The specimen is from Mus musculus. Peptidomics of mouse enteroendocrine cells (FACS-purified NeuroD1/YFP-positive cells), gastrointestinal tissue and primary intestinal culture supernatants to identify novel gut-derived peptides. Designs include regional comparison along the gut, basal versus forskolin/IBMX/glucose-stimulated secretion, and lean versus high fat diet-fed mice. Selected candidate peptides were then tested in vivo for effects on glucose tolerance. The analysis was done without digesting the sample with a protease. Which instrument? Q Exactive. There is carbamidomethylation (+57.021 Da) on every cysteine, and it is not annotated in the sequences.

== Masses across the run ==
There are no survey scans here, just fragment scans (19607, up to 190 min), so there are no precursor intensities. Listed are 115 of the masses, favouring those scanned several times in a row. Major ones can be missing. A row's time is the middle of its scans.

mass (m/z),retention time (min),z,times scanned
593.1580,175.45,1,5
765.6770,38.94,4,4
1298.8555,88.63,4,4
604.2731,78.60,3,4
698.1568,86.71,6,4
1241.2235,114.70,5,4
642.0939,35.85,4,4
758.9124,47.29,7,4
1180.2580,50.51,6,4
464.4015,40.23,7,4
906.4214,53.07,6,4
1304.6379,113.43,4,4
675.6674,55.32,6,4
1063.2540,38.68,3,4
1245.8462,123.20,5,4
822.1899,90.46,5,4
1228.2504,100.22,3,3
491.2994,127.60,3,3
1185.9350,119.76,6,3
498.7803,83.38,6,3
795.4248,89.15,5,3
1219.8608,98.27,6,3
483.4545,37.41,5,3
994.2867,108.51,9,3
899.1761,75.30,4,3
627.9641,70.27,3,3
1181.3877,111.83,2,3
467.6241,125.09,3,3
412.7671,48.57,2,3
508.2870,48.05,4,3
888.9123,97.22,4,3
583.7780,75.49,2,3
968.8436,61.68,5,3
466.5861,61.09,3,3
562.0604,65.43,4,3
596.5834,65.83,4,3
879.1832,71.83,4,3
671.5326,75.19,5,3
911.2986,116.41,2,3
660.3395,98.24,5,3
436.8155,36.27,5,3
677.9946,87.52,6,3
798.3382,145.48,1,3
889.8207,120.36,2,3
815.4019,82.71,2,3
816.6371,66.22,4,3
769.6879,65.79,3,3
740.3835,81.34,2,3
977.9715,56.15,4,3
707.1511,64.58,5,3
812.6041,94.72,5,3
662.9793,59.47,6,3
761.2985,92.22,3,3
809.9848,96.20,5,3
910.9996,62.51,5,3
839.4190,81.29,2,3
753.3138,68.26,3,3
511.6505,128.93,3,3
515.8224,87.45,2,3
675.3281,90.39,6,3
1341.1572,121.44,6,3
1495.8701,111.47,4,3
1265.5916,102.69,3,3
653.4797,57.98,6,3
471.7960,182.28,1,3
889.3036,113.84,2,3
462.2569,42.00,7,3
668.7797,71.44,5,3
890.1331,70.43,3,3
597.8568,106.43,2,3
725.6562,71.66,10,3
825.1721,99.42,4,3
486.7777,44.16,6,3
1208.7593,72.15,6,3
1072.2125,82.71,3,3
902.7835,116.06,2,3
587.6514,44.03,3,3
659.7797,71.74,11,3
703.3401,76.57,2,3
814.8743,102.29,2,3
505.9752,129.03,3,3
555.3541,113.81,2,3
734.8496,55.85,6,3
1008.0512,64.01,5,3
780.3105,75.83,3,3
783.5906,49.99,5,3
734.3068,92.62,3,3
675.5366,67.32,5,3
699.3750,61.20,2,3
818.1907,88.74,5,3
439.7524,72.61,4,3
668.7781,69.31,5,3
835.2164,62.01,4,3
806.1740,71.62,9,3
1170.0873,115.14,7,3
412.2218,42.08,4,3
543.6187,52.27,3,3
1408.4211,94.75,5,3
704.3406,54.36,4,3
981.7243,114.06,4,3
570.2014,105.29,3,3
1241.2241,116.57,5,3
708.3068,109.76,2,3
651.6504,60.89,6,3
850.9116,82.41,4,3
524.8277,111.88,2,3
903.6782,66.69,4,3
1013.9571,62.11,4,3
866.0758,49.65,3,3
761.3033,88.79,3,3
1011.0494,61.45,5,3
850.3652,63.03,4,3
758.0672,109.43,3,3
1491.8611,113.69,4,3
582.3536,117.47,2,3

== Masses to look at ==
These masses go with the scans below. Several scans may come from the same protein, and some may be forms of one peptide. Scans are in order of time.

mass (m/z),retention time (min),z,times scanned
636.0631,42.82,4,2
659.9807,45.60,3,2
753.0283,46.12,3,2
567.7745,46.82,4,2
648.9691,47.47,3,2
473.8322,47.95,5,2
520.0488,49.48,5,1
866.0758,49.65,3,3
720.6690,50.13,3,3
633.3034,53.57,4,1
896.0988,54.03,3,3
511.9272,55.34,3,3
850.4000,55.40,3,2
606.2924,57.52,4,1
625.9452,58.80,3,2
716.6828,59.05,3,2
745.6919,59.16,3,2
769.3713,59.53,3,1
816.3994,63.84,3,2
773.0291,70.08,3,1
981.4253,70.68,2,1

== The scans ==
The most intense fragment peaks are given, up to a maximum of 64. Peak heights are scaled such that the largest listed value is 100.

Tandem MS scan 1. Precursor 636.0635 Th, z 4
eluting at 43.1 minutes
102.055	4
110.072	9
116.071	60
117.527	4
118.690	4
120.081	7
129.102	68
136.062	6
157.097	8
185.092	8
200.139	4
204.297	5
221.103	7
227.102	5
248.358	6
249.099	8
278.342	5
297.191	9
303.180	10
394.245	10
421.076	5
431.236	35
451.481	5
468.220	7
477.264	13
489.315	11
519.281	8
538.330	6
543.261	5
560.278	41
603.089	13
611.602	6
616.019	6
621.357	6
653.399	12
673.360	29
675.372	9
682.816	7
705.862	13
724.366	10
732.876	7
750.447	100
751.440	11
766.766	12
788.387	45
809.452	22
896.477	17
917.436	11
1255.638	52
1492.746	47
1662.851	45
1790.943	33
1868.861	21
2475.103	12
Proposed peptide: KPRSQLQDASSGPGTNEDLEQRQ, 90%
Peak annotations:
1255.64  b12+
1492.75  b15-H2O+
788.39  y6+
560.28  y4+
431.24  y3+
673.36  y5+
1868.86  b18+
477.26  b8++
917.44  y7+
303.18  y2+
543.26  y4-NH3+
102.06  immonium E

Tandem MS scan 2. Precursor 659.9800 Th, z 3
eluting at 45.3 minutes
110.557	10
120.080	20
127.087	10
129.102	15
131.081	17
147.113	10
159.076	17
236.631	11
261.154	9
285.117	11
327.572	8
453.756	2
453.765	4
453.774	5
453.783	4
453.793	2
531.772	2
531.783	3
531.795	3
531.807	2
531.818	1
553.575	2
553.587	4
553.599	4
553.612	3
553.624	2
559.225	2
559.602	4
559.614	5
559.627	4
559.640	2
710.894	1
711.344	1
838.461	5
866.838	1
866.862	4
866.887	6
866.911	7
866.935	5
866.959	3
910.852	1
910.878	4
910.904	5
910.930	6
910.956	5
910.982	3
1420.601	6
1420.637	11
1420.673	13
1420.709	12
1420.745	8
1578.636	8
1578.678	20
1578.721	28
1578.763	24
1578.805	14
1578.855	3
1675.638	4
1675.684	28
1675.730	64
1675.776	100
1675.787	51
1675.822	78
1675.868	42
Proposed peptide: ASSGPGTNEDLEQRQFNK, 90%
Peak annotations:
1675.79  y14+
120.08  immonium F
131.08  y2++
159.08  b2+
129.10  y1-H2O+
1420.67  y11+
285.12  b4-H2O+
147.11  y1+
261.15  y2+
866.91  y15++
531.78  y8++

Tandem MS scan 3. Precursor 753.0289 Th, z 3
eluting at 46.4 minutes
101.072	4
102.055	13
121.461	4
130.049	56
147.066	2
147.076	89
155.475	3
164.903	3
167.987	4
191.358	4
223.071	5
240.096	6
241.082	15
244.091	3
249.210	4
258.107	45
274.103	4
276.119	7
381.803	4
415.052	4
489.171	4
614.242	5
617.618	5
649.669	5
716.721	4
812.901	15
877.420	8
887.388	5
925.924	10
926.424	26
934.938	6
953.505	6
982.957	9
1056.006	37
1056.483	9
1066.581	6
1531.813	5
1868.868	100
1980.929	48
Against scan 1, this peptide measures about 284.16 Da lighter. Shared peaks include scan 1's b18+. Moved by the same mass: that scan's y3+ to 147.08 (y1+ here), y4+ to 276.12 (y2+ here).
Proposed peptide: KPRSQLQDASSGPGTNEDLEQ, 90%
Peak annotations:
1868.87  b18+
147.08  y1+
130.05  y1-NH3+
258.11  y2-H2O+
1056.01  b20++
926.42  b18-NH3++
812.90  b16++
102.06  immonium E
925.92  b18-H2O++
1056.48  y20-NH3++
982.96  b19-NH3++
877.42  b17++
276.12  y2+
953.51  b8+
934.94  b18++
614.24  int. PGTNED
274.10  int. DAS
101.07  immonium Q
244.09  int. QD

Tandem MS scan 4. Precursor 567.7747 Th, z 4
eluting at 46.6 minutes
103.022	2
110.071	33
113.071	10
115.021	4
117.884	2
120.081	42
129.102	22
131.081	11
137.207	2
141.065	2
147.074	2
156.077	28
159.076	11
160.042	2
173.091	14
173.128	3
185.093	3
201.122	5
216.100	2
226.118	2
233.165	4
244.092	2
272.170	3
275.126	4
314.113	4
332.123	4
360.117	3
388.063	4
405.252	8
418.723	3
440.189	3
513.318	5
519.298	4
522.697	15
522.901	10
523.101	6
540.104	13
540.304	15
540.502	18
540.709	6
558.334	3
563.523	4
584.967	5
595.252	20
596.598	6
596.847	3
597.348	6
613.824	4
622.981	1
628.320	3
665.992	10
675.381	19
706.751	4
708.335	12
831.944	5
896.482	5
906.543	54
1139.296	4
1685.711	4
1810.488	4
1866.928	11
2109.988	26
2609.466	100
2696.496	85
Proposed peptide: GTNEDLEQRQFNKLGSASHH, 90%
Peak annotations:
120.08  immonium F
110.07  immonium H
156.08  y1+
2109.99  y18+
595.25  y6+
708.34  y7+
159.08  b2+
1866.93  y16+
131.08  a2+
665.99  y17+++
563.52  precursor-NH3++++
275.13  y2-H2O+
418.72  y8++
141.07  b2-H2O+
216.10  int. GSA
147.07  y2++
622.98  y16+++

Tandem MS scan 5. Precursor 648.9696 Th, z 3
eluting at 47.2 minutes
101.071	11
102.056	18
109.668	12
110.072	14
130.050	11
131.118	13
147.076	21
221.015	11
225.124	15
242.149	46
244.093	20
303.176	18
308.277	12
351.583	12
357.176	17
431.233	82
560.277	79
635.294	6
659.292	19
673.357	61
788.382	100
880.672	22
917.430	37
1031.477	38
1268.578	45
Against scan 1, the neutral mass is about 596.34 Da lighter. Shared peaks include that scan's y2+, y3+, y4+, y5+, y6+ and y7+. Shifted by that mass: that scan's b12+ to 659.29 (b7+ here).
Proposed peptide: LQDASSGPGTNEDLEQRQ, 99%
Peak annotations:
788.38  y6+
431.23  y3+
560.28  y4+
673.36  y5+
242.15  b2+
1268.58  y11-H2O+
1031.48  y8+
917.43  y7+
147.08  y1+
244.09  int. QD
659.29  b7+
303.18  y2+
102.06  immonium E
357.18  b3+
225.12  b2-NH3+
101.07  immonium Q
130.05  y1-NH3+
635.29  y11-NH3++

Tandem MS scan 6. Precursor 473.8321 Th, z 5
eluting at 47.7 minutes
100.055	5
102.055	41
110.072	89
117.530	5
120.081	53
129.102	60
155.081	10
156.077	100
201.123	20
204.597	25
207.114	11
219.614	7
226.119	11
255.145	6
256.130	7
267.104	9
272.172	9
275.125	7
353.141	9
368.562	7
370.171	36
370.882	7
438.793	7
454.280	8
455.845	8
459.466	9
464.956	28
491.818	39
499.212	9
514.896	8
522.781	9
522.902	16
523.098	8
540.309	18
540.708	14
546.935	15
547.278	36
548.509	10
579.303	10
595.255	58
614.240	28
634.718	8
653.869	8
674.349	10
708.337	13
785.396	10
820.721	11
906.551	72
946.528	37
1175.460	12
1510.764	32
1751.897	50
Against scan 4, this peptide measures about 97.05 Da heavier. Shared peaks include that scan's y1+, y6+ and y7+. Moved by the same mass: that scan's b2+ to 256.13 (b3+ here).
Proposed peptide: PGTNEDLEQRQFNKLGSASHH, 90%
Peak annotations:
156.08  y1+
110.07  immonium H
595.26  y6+
120.08  immonium F
1751.90  y15+
102.06  immonium E
370.17  b4+
614.24  b6+
546.94  y14+++
708.34  y7+
155.08  b2+
353.14  b4-NH3+
499.21  b5+
256.13  b3+
275.13  y2-H2O+

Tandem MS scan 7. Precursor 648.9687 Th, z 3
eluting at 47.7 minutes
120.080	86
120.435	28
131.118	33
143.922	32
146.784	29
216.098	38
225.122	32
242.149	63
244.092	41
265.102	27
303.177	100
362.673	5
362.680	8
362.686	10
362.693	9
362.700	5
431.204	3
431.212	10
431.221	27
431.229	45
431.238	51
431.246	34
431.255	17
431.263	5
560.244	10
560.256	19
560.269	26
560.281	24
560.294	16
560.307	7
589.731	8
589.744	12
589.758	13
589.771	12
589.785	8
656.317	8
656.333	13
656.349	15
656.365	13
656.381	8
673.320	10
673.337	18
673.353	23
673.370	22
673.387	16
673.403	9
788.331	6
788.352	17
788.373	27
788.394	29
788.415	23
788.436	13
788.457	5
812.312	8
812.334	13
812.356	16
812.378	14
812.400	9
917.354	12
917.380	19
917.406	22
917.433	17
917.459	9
Same precursor as scan 5. Recurring here: scan 5's b2+, y2+, y3+, y4+, y5+, y6+ and y7+.
Proposed peptide: LQDASSGPGTNEDLEQRQ, 90%
Peak annotations:
303.18  y2+
242.15  b2+
431.24  y3+
225.12  b2-NH3+
788.39  y6+
560.28  y4+
673.37  y5+
917.43  y7+
656.33  y5-NH3+

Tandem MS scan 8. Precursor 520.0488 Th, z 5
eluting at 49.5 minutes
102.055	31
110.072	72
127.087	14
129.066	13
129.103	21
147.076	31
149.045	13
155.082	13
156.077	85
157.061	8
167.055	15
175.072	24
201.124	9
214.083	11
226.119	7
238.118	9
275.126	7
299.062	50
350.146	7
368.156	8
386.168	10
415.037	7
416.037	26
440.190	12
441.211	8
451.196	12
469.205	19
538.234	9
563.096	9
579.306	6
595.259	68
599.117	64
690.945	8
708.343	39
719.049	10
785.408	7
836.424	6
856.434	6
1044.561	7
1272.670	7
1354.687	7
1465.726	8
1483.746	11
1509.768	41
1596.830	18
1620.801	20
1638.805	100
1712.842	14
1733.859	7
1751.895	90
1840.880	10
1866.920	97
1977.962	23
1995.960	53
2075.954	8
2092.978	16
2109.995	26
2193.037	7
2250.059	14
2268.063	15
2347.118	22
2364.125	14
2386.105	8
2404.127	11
Compared with scan 6, this peptide measures about 231.08 Da heavier. The peaks in common include scan 6's y1+, y6+, y7+ and y15+. Moved by the same mass: that scan's b2+ to 386.17 (b5+ here).
Proposed peptide: SSGPGTNEDLEQRQFNKLGSASHH, 99%
Peak annotations:
1638.81  y14+
1866.92  y16+
1751.90  y15+
156.08  y1+
110.07  immonium H
595.26  y6+
1995.96  y17+
1509.77  y13+
708.34  y7+
102.06  immonium E
147.08  a2+
2110.00  y18+
175.07  b2+
1977.96  y17-H2O+
2347.12  y21-H2O+
1620.80  y14-H2O+
469.21  b6-H2O+
2092.98  y18-NH3+
2268.06  y20+
127.09  int. GP-CO
2250.06  y20-H2O+
155.08  int. GP
2404.13  y22-H2O+
214.08  b3-H2O+
386.17  b5+
538.23  y5+
368.16  b5-H2O+
157.06  b2-H2O+
2193.04  y19-H2O+
275.13  y2-H2O+

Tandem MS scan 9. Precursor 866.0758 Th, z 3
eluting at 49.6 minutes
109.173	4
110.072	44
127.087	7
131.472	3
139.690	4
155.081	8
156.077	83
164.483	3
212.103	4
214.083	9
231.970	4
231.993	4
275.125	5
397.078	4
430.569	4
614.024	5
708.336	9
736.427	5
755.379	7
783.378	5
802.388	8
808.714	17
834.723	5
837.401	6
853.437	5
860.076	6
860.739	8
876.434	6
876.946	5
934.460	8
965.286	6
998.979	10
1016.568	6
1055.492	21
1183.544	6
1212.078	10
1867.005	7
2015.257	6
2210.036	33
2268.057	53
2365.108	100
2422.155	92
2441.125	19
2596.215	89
The same neutral mass as scan 8, in a different charge state and at about the same time. The peaks in common include that scan's y1+, y7+ and y20+.
Proposed peptide: SSGPGTNEDLEQRQFNKLGSASHH, 90%
Peak annotations:
2365.11  y21+
2422.16  y22+
156.08  y1+
2268.06  y20+
110.07  immonium H
1055.49  y18++
2441.13  b23+
1212.08  b23-H2O++
708.34  y7+
214.08  b3-H2O+
155.08  int. GP
127.09  int. GP-CO
755.38  y13++
860.08  precursor-H2O+++
876.43  y15++
275.13  y2-H2O+
212.10  int. GPG

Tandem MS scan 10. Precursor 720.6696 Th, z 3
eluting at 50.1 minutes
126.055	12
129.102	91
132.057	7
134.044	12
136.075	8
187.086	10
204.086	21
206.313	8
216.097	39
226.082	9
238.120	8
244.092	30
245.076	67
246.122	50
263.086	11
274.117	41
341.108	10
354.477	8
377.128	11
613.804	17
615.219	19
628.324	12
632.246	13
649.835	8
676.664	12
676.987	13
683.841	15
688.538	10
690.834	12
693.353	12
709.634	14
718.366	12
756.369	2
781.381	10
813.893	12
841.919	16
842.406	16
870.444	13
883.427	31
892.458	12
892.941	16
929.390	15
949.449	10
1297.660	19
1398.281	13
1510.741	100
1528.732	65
Proposed peptide: SWKPRSQLQDASSGPGTNED, 90%
Peak annotations:
1510.74  b14-H2O+
245.08  y2-H2O+
1528.73  b14+
246.12  a2+
274.12  b2+
216.10  int. SQ
883.43  b17-H2O++
244.09  int. QD
1297.66  b11+
615.22  y6-NH3+
613.80  b10++
841.92  b16++
683.84  b12-H2O++
870.44  b7+
632.25  y6+
134.04  y1+
377.13  y3+
263.09  y2+
949.45  b18++
756.37  b14-NH3++

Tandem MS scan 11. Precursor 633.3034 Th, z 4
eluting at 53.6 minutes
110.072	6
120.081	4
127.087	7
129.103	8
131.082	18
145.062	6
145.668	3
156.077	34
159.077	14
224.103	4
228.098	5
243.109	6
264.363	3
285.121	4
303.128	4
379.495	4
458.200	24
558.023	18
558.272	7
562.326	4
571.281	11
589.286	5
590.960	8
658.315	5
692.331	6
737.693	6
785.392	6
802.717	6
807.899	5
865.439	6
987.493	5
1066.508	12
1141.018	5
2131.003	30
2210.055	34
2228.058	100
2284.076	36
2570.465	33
Proposed peptide: ASSGPGTNEDLEQRQFNKLGSASH, 90%
Peak annotations:
2228.06  y20+
2210.06  y20-H2O+
156.08  y1+
2131.00  y19+
458.20  y5+
131.08  a2+
159.08  b2+
571.28  y6+
110.07  immonium H
145.06  int. SG
243.11  y2+
865.44  y15++
658.32  y17+++
228.10  b3-H2O+
285.12  b4-H2O+
120.08  immonium F
303.13  b4+

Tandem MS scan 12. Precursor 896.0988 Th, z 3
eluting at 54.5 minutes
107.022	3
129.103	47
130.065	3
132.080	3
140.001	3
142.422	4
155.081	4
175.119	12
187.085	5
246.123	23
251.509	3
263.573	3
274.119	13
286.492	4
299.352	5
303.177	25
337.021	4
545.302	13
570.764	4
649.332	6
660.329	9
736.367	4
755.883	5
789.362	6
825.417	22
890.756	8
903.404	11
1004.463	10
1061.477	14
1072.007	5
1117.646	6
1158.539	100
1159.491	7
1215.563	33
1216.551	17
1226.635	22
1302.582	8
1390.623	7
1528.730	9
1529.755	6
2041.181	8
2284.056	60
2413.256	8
Relative to scan 10, this peptide measures about 526.29 Da heavier. Shared peaks include that scan's b2+ and b14+. Moved by the same mass: that scan's y1+ to 660.33 (y5+ here), y2+ to 789.36 (y6+ here), y3+ to 903.40 (y7+ here), y6+ to 1158.54 (y10+ here).
Proposed peptide: SWKPRSQLQDASSGPGTNEDLEQR, 99%
Peak annotations:
1158.54  y10+
1215.56  y11+
303.18  y2+
246.12  a2+
1226.64  b10+
1061.48  y9+
545.30  y4+
274.12  b2+
175.12  y1+
903.40  y7+
1004.46  y8+
660.33  y5+
1528.73  b14+
1302.58  y12+
649.33  b11++
789.36  y6+
755.88  b14-H2O++
736.37  b13++
570.76  y10-H2O++
155.08  int. GP

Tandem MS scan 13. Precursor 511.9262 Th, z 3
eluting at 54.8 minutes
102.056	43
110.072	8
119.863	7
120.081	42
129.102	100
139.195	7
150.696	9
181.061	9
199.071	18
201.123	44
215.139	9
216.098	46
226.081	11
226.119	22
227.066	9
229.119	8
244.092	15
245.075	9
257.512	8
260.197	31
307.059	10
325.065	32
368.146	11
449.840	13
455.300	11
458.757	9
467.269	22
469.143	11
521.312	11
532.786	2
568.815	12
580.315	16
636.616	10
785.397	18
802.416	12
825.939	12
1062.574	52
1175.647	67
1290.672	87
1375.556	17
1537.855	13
Proposed peptide: NEDLEQRQFNKL, 99%
Peak annotations:
1290.67  y10+
1175.65  y9+
1062.57  y8+
216.10  a2+
201.12  int. DL-CO
102.06  immonium E
120.08  immonium F
260.20  y2+
467.27  y7++
244.09  b2+
226.08  b2-H2O+
521.31  y4+
458.76  y7-NH3++
245.08  int. ED
227.07  b2-NH3+
229.12  int. DL

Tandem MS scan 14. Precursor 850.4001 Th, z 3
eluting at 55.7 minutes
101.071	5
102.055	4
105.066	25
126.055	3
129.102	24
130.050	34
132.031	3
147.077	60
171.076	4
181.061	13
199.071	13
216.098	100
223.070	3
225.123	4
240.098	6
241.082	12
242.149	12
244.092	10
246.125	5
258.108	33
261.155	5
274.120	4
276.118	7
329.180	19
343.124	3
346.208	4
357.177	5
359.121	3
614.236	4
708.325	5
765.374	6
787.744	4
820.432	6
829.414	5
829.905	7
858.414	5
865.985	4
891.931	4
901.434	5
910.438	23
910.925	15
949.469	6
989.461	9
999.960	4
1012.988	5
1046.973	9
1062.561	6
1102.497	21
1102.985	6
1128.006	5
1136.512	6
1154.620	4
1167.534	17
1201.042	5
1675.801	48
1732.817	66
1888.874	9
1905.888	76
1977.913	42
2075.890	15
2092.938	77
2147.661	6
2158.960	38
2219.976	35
Proposed peptide: SQLQDASSGPGTNEDLEQRQFNK, 99%
Peak annotations:
216.10  b2+
2092.94  y19+
1732.82  y15+
1675.80  y14+
1977.91  y18+
258.11  int. EQ
129.10  y1-H2O+
910.44  y16++
1102.50  y20-NH3++
329.18  b3+
1167.53  y21++
2075.89  y19-NH3+
199.07  b2-NH3+
242.15  int. QL
244.09  int. QD
1888.87  y17-H2O+
989.46  y18++
1046.97  y19++
820.43  y6+
1062.56  y8+
240.10  int. EQ-H2O
949.47  y7+
1136.51  b21-NH3++
101.07  immonium Q
357.18  int. LQD
901.43  y16-H2O++
858.41  y15-NH3++
261.16  y2+
614.24  int. PGTNED
102.06  immonium E

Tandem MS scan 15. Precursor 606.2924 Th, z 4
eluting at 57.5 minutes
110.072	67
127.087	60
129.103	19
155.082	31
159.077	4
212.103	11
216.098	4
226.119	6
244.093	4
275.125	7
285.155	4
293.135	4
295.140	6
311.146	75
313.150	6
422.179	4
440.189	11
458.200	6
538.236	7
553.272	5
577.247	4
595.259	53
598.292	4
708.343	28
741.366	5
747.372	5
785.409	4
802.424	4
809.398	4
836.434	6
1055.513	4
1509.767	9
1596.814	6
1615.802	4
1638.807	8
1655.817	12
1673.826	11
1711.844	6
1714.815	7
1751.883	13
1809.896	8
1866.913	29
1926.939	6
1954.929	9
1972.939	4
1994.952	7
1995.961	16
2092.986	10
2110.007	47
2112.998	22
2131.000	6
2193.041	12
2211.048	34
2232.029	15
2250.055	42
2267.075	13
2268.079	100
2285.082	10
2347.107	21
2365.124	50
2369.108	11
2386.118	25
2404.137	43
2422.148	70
Relative to scan 6, the neutral mass is about 57.02 Da heavier. Shared peaks include scan 6's y6+, y7+ and y15+. Shifted by that mass: scan 6's b2+ to 212.10 (b3+ here), b3+ to 313.15 (b4+ here).
Proposed peptide: GPGTNEDLEQRQFNKLGSASHH, 99%
Peak annotations:
2268.08  y20+
2422.15  precursor+
110.07  immonium H
127.09  a2+
595.26  y6+
2365.12  y21+
2110.01  y18+
2250.06  b21-NH3+
2211.05  y19+
155.08  b2+
1866.91  y16+
708.34  y7+
2113.00  b20-NH3+
2347.11  y21-H2O+
1995.96  y17+
1751.88  y15+
2267.08  b21+
2193.04  y19-H2O+
212.10  b3+
2092.99  y18-NH3+
1954.93  b18-NH3+
1509.77  y13+
1638.81  y14+
1809.90  b16-H2O+
275.13  y2-H2O+
538.24  y5+
1714.82  b15+
295.14  b4-H2O+
313.15  b4+
836.43  y8+
577.25  y6-H2O+
216.10  int. TN
1055.51  y18++
293.14  y2+
285.16  a4+
159.08  int. GT
244.09  int. NE

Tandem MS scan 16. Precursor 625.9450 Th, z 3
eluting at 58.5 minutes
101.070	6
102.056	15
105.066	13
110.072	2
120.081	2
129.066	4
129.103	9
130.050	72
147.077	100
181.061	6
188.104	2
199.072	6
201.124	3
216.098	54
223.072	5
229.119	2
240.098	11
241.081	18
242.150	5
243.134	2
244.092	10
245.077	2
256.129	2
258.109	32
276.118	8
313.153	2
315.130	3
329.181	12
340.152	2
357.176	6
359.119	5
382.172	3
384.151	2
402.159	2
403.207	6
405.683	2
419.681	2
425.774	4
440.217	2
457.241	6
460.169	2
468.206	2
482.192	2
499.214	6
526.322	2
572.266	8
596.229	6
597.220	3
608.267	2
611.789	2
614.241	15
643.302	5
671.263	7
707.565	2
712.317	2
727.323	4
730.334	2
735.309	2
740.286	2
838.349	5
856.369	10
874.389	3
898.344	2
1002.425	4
Relative to scan 3, the neutral mass is about 381.25 Da lighter. Recurring here: scan 3's y1+ and y2+. Moved by the same mass: scan 3's b8+ to 572.27 (b5+ here).
Proposed peptide: SQLQDASSGPGTNEDLEQ, 99%
Peak annotations:
147.08  y1+
130.05  y1-NH3+
216.10  b2+
258.11  y2-H2O+
614.24  int. PGTNED
102.06  immonium E
329.18  b3+
244.09  int. QD
856.37  b9-H2O+
572.27  b5+
276.12  y2+
199.07  b2-NH3+
357.18  int. LQD
457.24  b4+
499.21  int. PGTNE
101.07  immonium Q
359.12  int. NED
242.15  int. QL
643.30  b6+
129.07  y1-H2O+
1002.43  y9+
201.12  int. DL-CO
874.39  b9+
315.13  int. QDA
256.13  int. PGT
730.33  b7+
229.12  int. DL
402.16  int. QDAS
712.32  b7-H2O+
460.17  int. TNED
440.22  b4-NH3+
243.13  int. LE
245.08  int. ED
188.10  a2+
313.15  int. GPGT

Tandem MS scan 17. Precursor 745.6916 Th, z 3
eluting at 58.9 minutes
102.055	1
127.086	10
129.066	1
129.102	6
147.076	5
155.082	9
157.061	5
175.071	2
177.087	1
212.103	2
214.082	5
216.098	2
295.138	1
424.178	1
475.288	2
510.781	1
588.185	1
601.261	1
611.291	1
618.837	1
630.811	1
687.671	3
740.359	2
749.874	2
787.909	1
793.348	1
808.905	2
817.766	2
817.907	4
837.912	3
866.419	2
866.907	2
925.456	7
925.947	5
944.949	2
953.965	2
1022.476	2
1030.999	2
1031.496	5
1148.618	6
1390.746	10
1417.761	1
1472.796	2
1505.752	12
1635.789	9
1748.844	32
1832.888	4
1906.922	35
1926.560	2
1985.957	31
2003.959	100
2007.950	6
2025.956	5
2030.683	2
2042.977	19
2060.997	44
Relative to scan 9, the neutral mass is about 361.15 Da lighter. Shifted by that mass: scan 9's y20+ to 1906.92 (y17+ here), y21+ to 2003.96 (y18+ here), y22+ to 2061.00 (y19+ here).
Proposed peptide: SSGPGTNEDLEQRQFNKLGSA, 99%
Peak annotations:
2003.96  y18+
2061.00  y19+
1906.92  y17+
1748.84  y15+
1985.96  y18-H2O+
2042.98  y19-H2O+
1505.75  y13+
1390.75  y12+
127.09  int. GP-CO
155.08  int. GP
925.46  y16++
1148.62  y10+
157.06  b2-H2O+
214.08  b3-H2O+
147.08  a2+
1832.89  y16-NH3+
817.91  y14++
687.67  y19+++
216.10  y3-H2O+
808.91  y14-H2O++
953.97  y17++
475.29  y5+
212.10  int. GPG
175.07  b2+
1031.00  y19++
866.42  y15-NH3++
944.95  b17++
1022.48  y19-NH3++
102.06  immonium E
177.09  y2+
601.26  b7+
510.78  y9++
630.81  y11-NH3++

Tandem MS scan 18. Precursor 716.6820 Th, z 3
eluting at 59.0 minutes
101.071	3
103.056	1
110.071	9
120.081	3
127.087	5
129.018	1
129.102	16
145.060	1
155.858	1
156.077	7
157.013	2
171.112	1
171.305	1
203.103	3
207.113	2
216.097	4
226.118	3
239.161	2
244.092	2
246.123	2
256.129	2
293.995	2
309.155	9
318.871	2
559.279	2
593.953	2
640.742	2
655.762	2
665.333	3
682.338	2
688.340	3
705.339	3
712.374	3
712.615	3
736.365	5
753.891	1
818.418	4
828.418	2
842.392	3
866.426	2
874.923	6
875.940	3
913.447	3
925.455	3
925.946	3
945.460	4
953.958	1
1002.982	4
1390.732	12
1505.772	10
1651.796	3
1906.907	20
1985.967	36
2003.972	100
Relative to scan 17, this peptide measures about 87.03 Da lighter. Recurring here: scan 17's y12+, y13+, y16++, y17+, y17++ and y18+.
Proposed peptide: SGPGTNEDLEQRQFNKLGSA, 90%
Peak annotations:
2003.97  y18+
1985.97  y18-H2O+
1906.91  y17+
1390.73  y12+
1505.77  y13+
874.92  y15++
945.46  y17-NH3++
216.10  y3-H2O+
925.46  y16++
101.07  immonium Q
120.08  immonium F
866.43  y15-NH3++
244.09  int. NE
256.13  int. PGT
171.11  int. LG
953.96  y17++
145.06  b2+

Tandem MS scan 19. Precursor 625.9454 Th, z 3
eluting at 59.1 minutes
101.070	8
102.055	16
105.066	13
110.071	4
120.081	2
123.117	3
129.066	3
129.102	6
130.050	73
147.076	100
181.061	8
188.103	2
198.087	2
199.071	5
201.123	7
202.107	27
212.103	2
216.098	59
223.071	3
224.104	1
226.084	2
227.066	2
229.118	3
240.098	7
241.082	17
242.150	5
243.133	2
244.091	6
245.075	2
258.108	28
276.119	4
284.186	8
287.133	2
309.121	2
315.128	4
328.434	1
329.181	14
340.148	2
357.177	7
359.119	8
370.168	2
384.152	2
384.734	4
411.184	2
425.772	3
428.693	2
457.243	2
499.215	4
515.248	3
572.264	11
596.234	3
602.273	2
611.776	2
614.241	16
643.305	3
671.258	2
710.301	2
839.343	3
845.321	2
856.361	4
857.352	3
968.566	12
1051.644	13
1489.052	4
Same precursor as scan 16. Recurring here: scan 16's b2+, b3+, b4+, b5+, b6+, y1+ and y2+.
Proposed peptide: SQLQDASSGPGTNEDLEQ, 90%
Peak annotations:
147.08  y1+
130.05  y1-NH3+
216.10  b2+
258.11  y2-H2O+
614.24  int. PGTNED
102.06  immonium E
329.18  b3+
572.26  b5+
101.07  immonium Q
359.12  int. NED
357.18  int. LQD
201.12  int. DL-CO
244.09  int. QD
199.07  b2-NH3+
242.15  int. QL
499.22  int. PGTNE
276.12  y2+
315.13  int. QDA
129.07  y1-H2O+
643.31  b6+
229.12  int. DL
212.10  int. GPG
198.09  b2-H2O+
188.10  a2+
457.24  b4+
243.13  int. LE
227.07  int. ED-H2O
245.08  int. ED

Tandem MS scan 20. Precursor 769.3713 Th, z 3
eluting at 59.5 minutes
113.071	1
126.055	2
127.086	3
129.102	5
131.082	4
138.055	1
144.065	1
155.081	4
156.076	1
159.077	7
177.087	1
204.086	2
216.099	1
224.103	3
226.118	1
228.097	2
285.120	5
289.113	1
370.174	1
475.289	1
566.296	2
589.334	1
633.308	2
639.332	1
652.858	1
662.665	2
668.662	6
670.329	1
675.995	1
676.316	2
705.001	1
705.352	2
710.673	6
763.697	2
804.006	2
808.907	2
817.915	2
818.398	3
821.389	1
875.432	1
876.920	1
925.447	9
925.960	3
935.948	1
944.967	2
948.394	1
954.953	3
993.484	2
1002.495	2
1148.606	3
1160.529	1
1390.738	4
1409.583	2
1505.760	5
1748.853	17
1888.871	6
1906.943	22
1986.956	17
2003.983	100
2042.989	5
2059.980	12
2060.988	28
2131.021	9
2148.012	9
Relative to scan 17, this peptide measures about 71.04 Da heavier. Shared peaks include that scan's y12+, y13+, y14++, y15+, y16++, y17+, y18+ and y19+.
Proposed peptide: ASSGPGTNEDLEQRQFNKLGSA, 99%
Peak annotations:
2003.98  y18+
2060.99  y19+
1906.94  y17+
1748.85  y15+
1986.96  y18-NH3+
2148.01  y20+
925.45  y16++
2131.02  y20-NH3+
159.08  b2+
285.12  b4-H2O+
1505.76  y13+
2042.99  y19-H2O+
131.08  a2+
155.08  int. GP
1390.74  y12+
1148.61  y10+
127.09  int. GP-CO
993.48  y18-H2O++
1002.50  y18++
817.92  y14++
228.10  b3-H2O+
763.70  precursor-NH3+++
944.97  y17-H2O++
808.91  y14-H2O++
566.30  y10-NH3++
370.17  int. PGTN
177.09  y2+
589.33  y6+
475.29  y5+
216.10  y3-H2O+
639.33  y11++

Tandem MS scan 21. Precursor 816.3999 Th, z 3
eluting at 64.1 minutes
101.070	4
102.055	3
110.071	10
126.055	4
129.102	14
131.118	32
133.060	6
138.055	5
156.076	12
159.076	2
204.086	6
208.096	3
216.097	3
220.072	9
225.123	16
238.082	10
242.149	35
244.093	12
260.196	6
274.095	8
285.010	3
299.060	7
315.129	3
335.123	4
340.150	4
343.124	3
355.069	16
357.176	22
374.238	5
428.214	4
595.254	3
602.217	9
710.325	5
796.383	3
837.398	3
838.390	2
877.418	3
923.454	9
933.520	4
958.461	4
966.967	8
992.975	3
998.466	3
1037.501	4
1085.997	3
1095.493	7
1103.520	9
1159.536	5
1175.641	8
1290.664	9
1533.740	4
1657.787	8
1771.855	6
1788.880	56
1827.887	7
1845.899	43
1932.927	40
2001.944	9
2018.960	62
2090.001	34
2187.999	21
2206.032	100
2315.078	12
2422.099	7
Against scan 5, the neutral mass is about 502.29 Da heavier. Shared peaks include scan 5's b2+ and b3+. Shifted by that mass: that scan's y3+ to 933.52 (y7+ here), y5+ to 1175.64 (y9+ here), y6+ to 1290.66 (y10+ here), y8+ to 1533.74 (y12+ here).
Proposed peptide: LQDASSGPGTNEDLEQRQFNKL, 99%
Peak annotations:
2206.03  y20+
1788.88  y15+
1845.90  y16+
1932.93  y17+
242.15  b2+
357.18  b3+
2188.00  b20+
225.12  b2-NH3+
244.09  int. QD
1103.52  y20++
923.45  y16++
2001.94  y18-H2O+
1290.66  y10+
966.97  y17++
1175.64  y9+
1827.89  y16-H2O+
1771.86  y15-NH3+
260.20  y2+
374.24  y3+
340.15  b3-NH3+
1533.74  y12+
101.07  immonium Q
933.52  y7+
1037.50  y19-NH3++
958.46  y17-NH3++
428.21  b4+
216.10  int. TN
102.06  immonium E
315.13  int. QDA
159.08  int. AS

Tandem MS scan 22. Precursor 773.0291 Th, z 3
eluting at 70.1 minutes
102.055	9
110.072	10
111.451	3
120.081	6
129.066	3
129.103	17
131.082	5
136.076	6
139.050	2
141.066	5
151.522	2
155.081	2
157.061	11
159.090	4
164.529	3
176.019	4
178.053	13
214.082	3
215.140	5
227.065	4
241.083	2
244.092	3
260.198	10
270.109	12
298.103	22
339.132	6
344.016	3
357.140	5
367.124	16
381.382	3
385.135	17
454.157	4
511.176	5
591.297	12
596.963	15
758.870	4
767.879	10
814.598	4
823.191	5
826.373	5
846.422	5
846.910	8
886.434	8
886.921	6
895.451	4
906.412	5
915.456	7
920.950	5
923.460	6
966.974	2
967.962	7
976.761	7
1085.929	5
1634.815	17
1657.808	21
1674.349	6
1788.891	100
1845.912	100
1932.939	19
Compared with scan 21, the neutral mass is about 130.11 Da lighter. Recurring here: scan 21's y2+, y15+, y16+, y16++, y17+ and y17++. Shifted by that mass: that scan's b3+ to 227.07 (b2+ here), b4+ to 298.10 (b3+ here).
Proposed peptide: [Gln->pyro-Glu]-QDASSGPGTNEDLEQRQFNKL, 90%
Peak annotations:
1845.91  y16+
1788.89  y15+
298.10  b3+
1932.94  y17+
385.14  b4+
1634.82  y13+
367.12  b4-H2O+
270.11  a3+
260.20  y2+
102.06  immonium E
886.43  y15-NH3++
120.08  immonium F
923.46  y16++
511.18  b6-H2O+
846.42  y14++
357.14  a4+
454.16  b5-H2O+
758.87  y12-NH3++
227.07  b2+
244.09  int. NE
155.08  int. GP
966.97  y17++

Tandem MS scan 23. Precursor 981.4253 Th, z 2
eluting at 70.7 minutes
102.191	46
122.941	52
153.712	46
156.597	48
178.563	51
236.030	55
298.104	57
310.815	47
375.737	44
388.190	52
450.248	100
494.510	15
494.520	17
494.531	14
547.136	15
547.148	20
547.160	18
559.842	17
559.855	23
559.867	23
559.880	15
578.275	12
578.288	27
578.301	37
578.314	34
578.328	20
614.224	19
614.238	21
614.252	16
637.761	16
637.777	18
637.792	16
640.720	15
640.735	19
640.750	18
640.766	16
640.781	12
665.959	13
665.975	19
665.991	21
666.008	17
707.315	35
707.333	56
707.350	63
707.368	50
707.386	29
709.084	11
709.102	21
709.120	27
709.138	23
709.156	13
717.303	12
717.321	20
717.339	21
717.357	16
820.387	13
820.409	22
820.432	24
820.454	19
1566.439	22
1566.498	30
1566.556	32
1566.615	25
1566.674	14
Proposed peptide: [Gln->pyro-Glu]-QDASSGPGTNEDLEQRQF, 90%
Peak annotations:
450.25  y3+
707.35  y5+
298.10  b3+
578.30  y4+
820.43  y6+
717.34  y12++

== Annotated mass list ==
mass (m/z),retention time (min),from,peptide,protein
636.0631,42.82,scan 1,KPRSQLQDASSGPGTNEDLEQRQ,Gast
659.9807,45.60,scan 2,ASSGPGTNEDLEQRQFNK,Gast
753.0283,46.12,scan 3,KPRSQLQDASSGPGTNEDLEQ,Gast
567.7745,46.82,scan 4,GTNEDLEQRQFNKLGSASHH,Gast
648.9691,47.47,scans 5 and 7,LQDASSGPGTNEDLEQRQ,Gast
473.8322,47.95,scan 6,PGTNEDLEQRQFNKLGSASHH,Gast
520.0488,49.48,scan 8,SSGPGTNEDLEQRQFNKLGSASHH,Gast
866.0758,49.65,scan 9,SSGPGTNEDLEQRQFNKLGSASHH,Gast
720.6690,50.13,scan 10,SWKPRSQLQDASSGPGTNED,Gast
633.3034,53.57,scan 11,ASSGPGTNEDLEQRQFNKLGSASH,Gast
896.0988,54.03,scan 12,SWKPRSQLQDASSGPGTNEDLEQR,Gast
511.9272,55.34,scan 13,NEDLEQRQFNKL,Gast
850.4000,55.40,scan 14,SQLQDASSGPGTNEDLEQRQFNK,Gast
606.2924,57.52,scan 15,GPGTNEDLEQRQFNKLGSASHH,Gast
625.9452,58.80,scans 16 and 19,SQLQDASSGPGTNEDLEQ,Gast
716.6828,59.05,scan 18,SGPGTNEDLEQRQFNKLGSA,Gast
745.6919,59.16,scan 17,SSGPGTNEDLEQRQFNKLGSA,Gast
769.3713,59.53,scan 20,ASSGPGTNEDLEQRQFNKLGSA,Gast
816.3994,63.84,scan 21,LQDASSGPGTNEDLEQRQFNKL,Gast
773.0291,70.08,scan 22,[Gln->pyro-Glu]-QDASSGPGTNEDLEQRQFNKL,Gast
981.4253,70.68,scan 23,[Gln->pyro-Glu]-QDASSGPGTNEDLEQRQF,Gast

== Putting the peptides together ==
- Scans 1, 2, 3, 4, 5, 6, 7, 8, 9, 10, 11, 12, 13, 14, 15, 16, 17, 18, 19, 20, 21, 22 and 23: 20 peptides of Gastrin (Gast, P48757). These scans cover residues 22-56 of its 101 residues.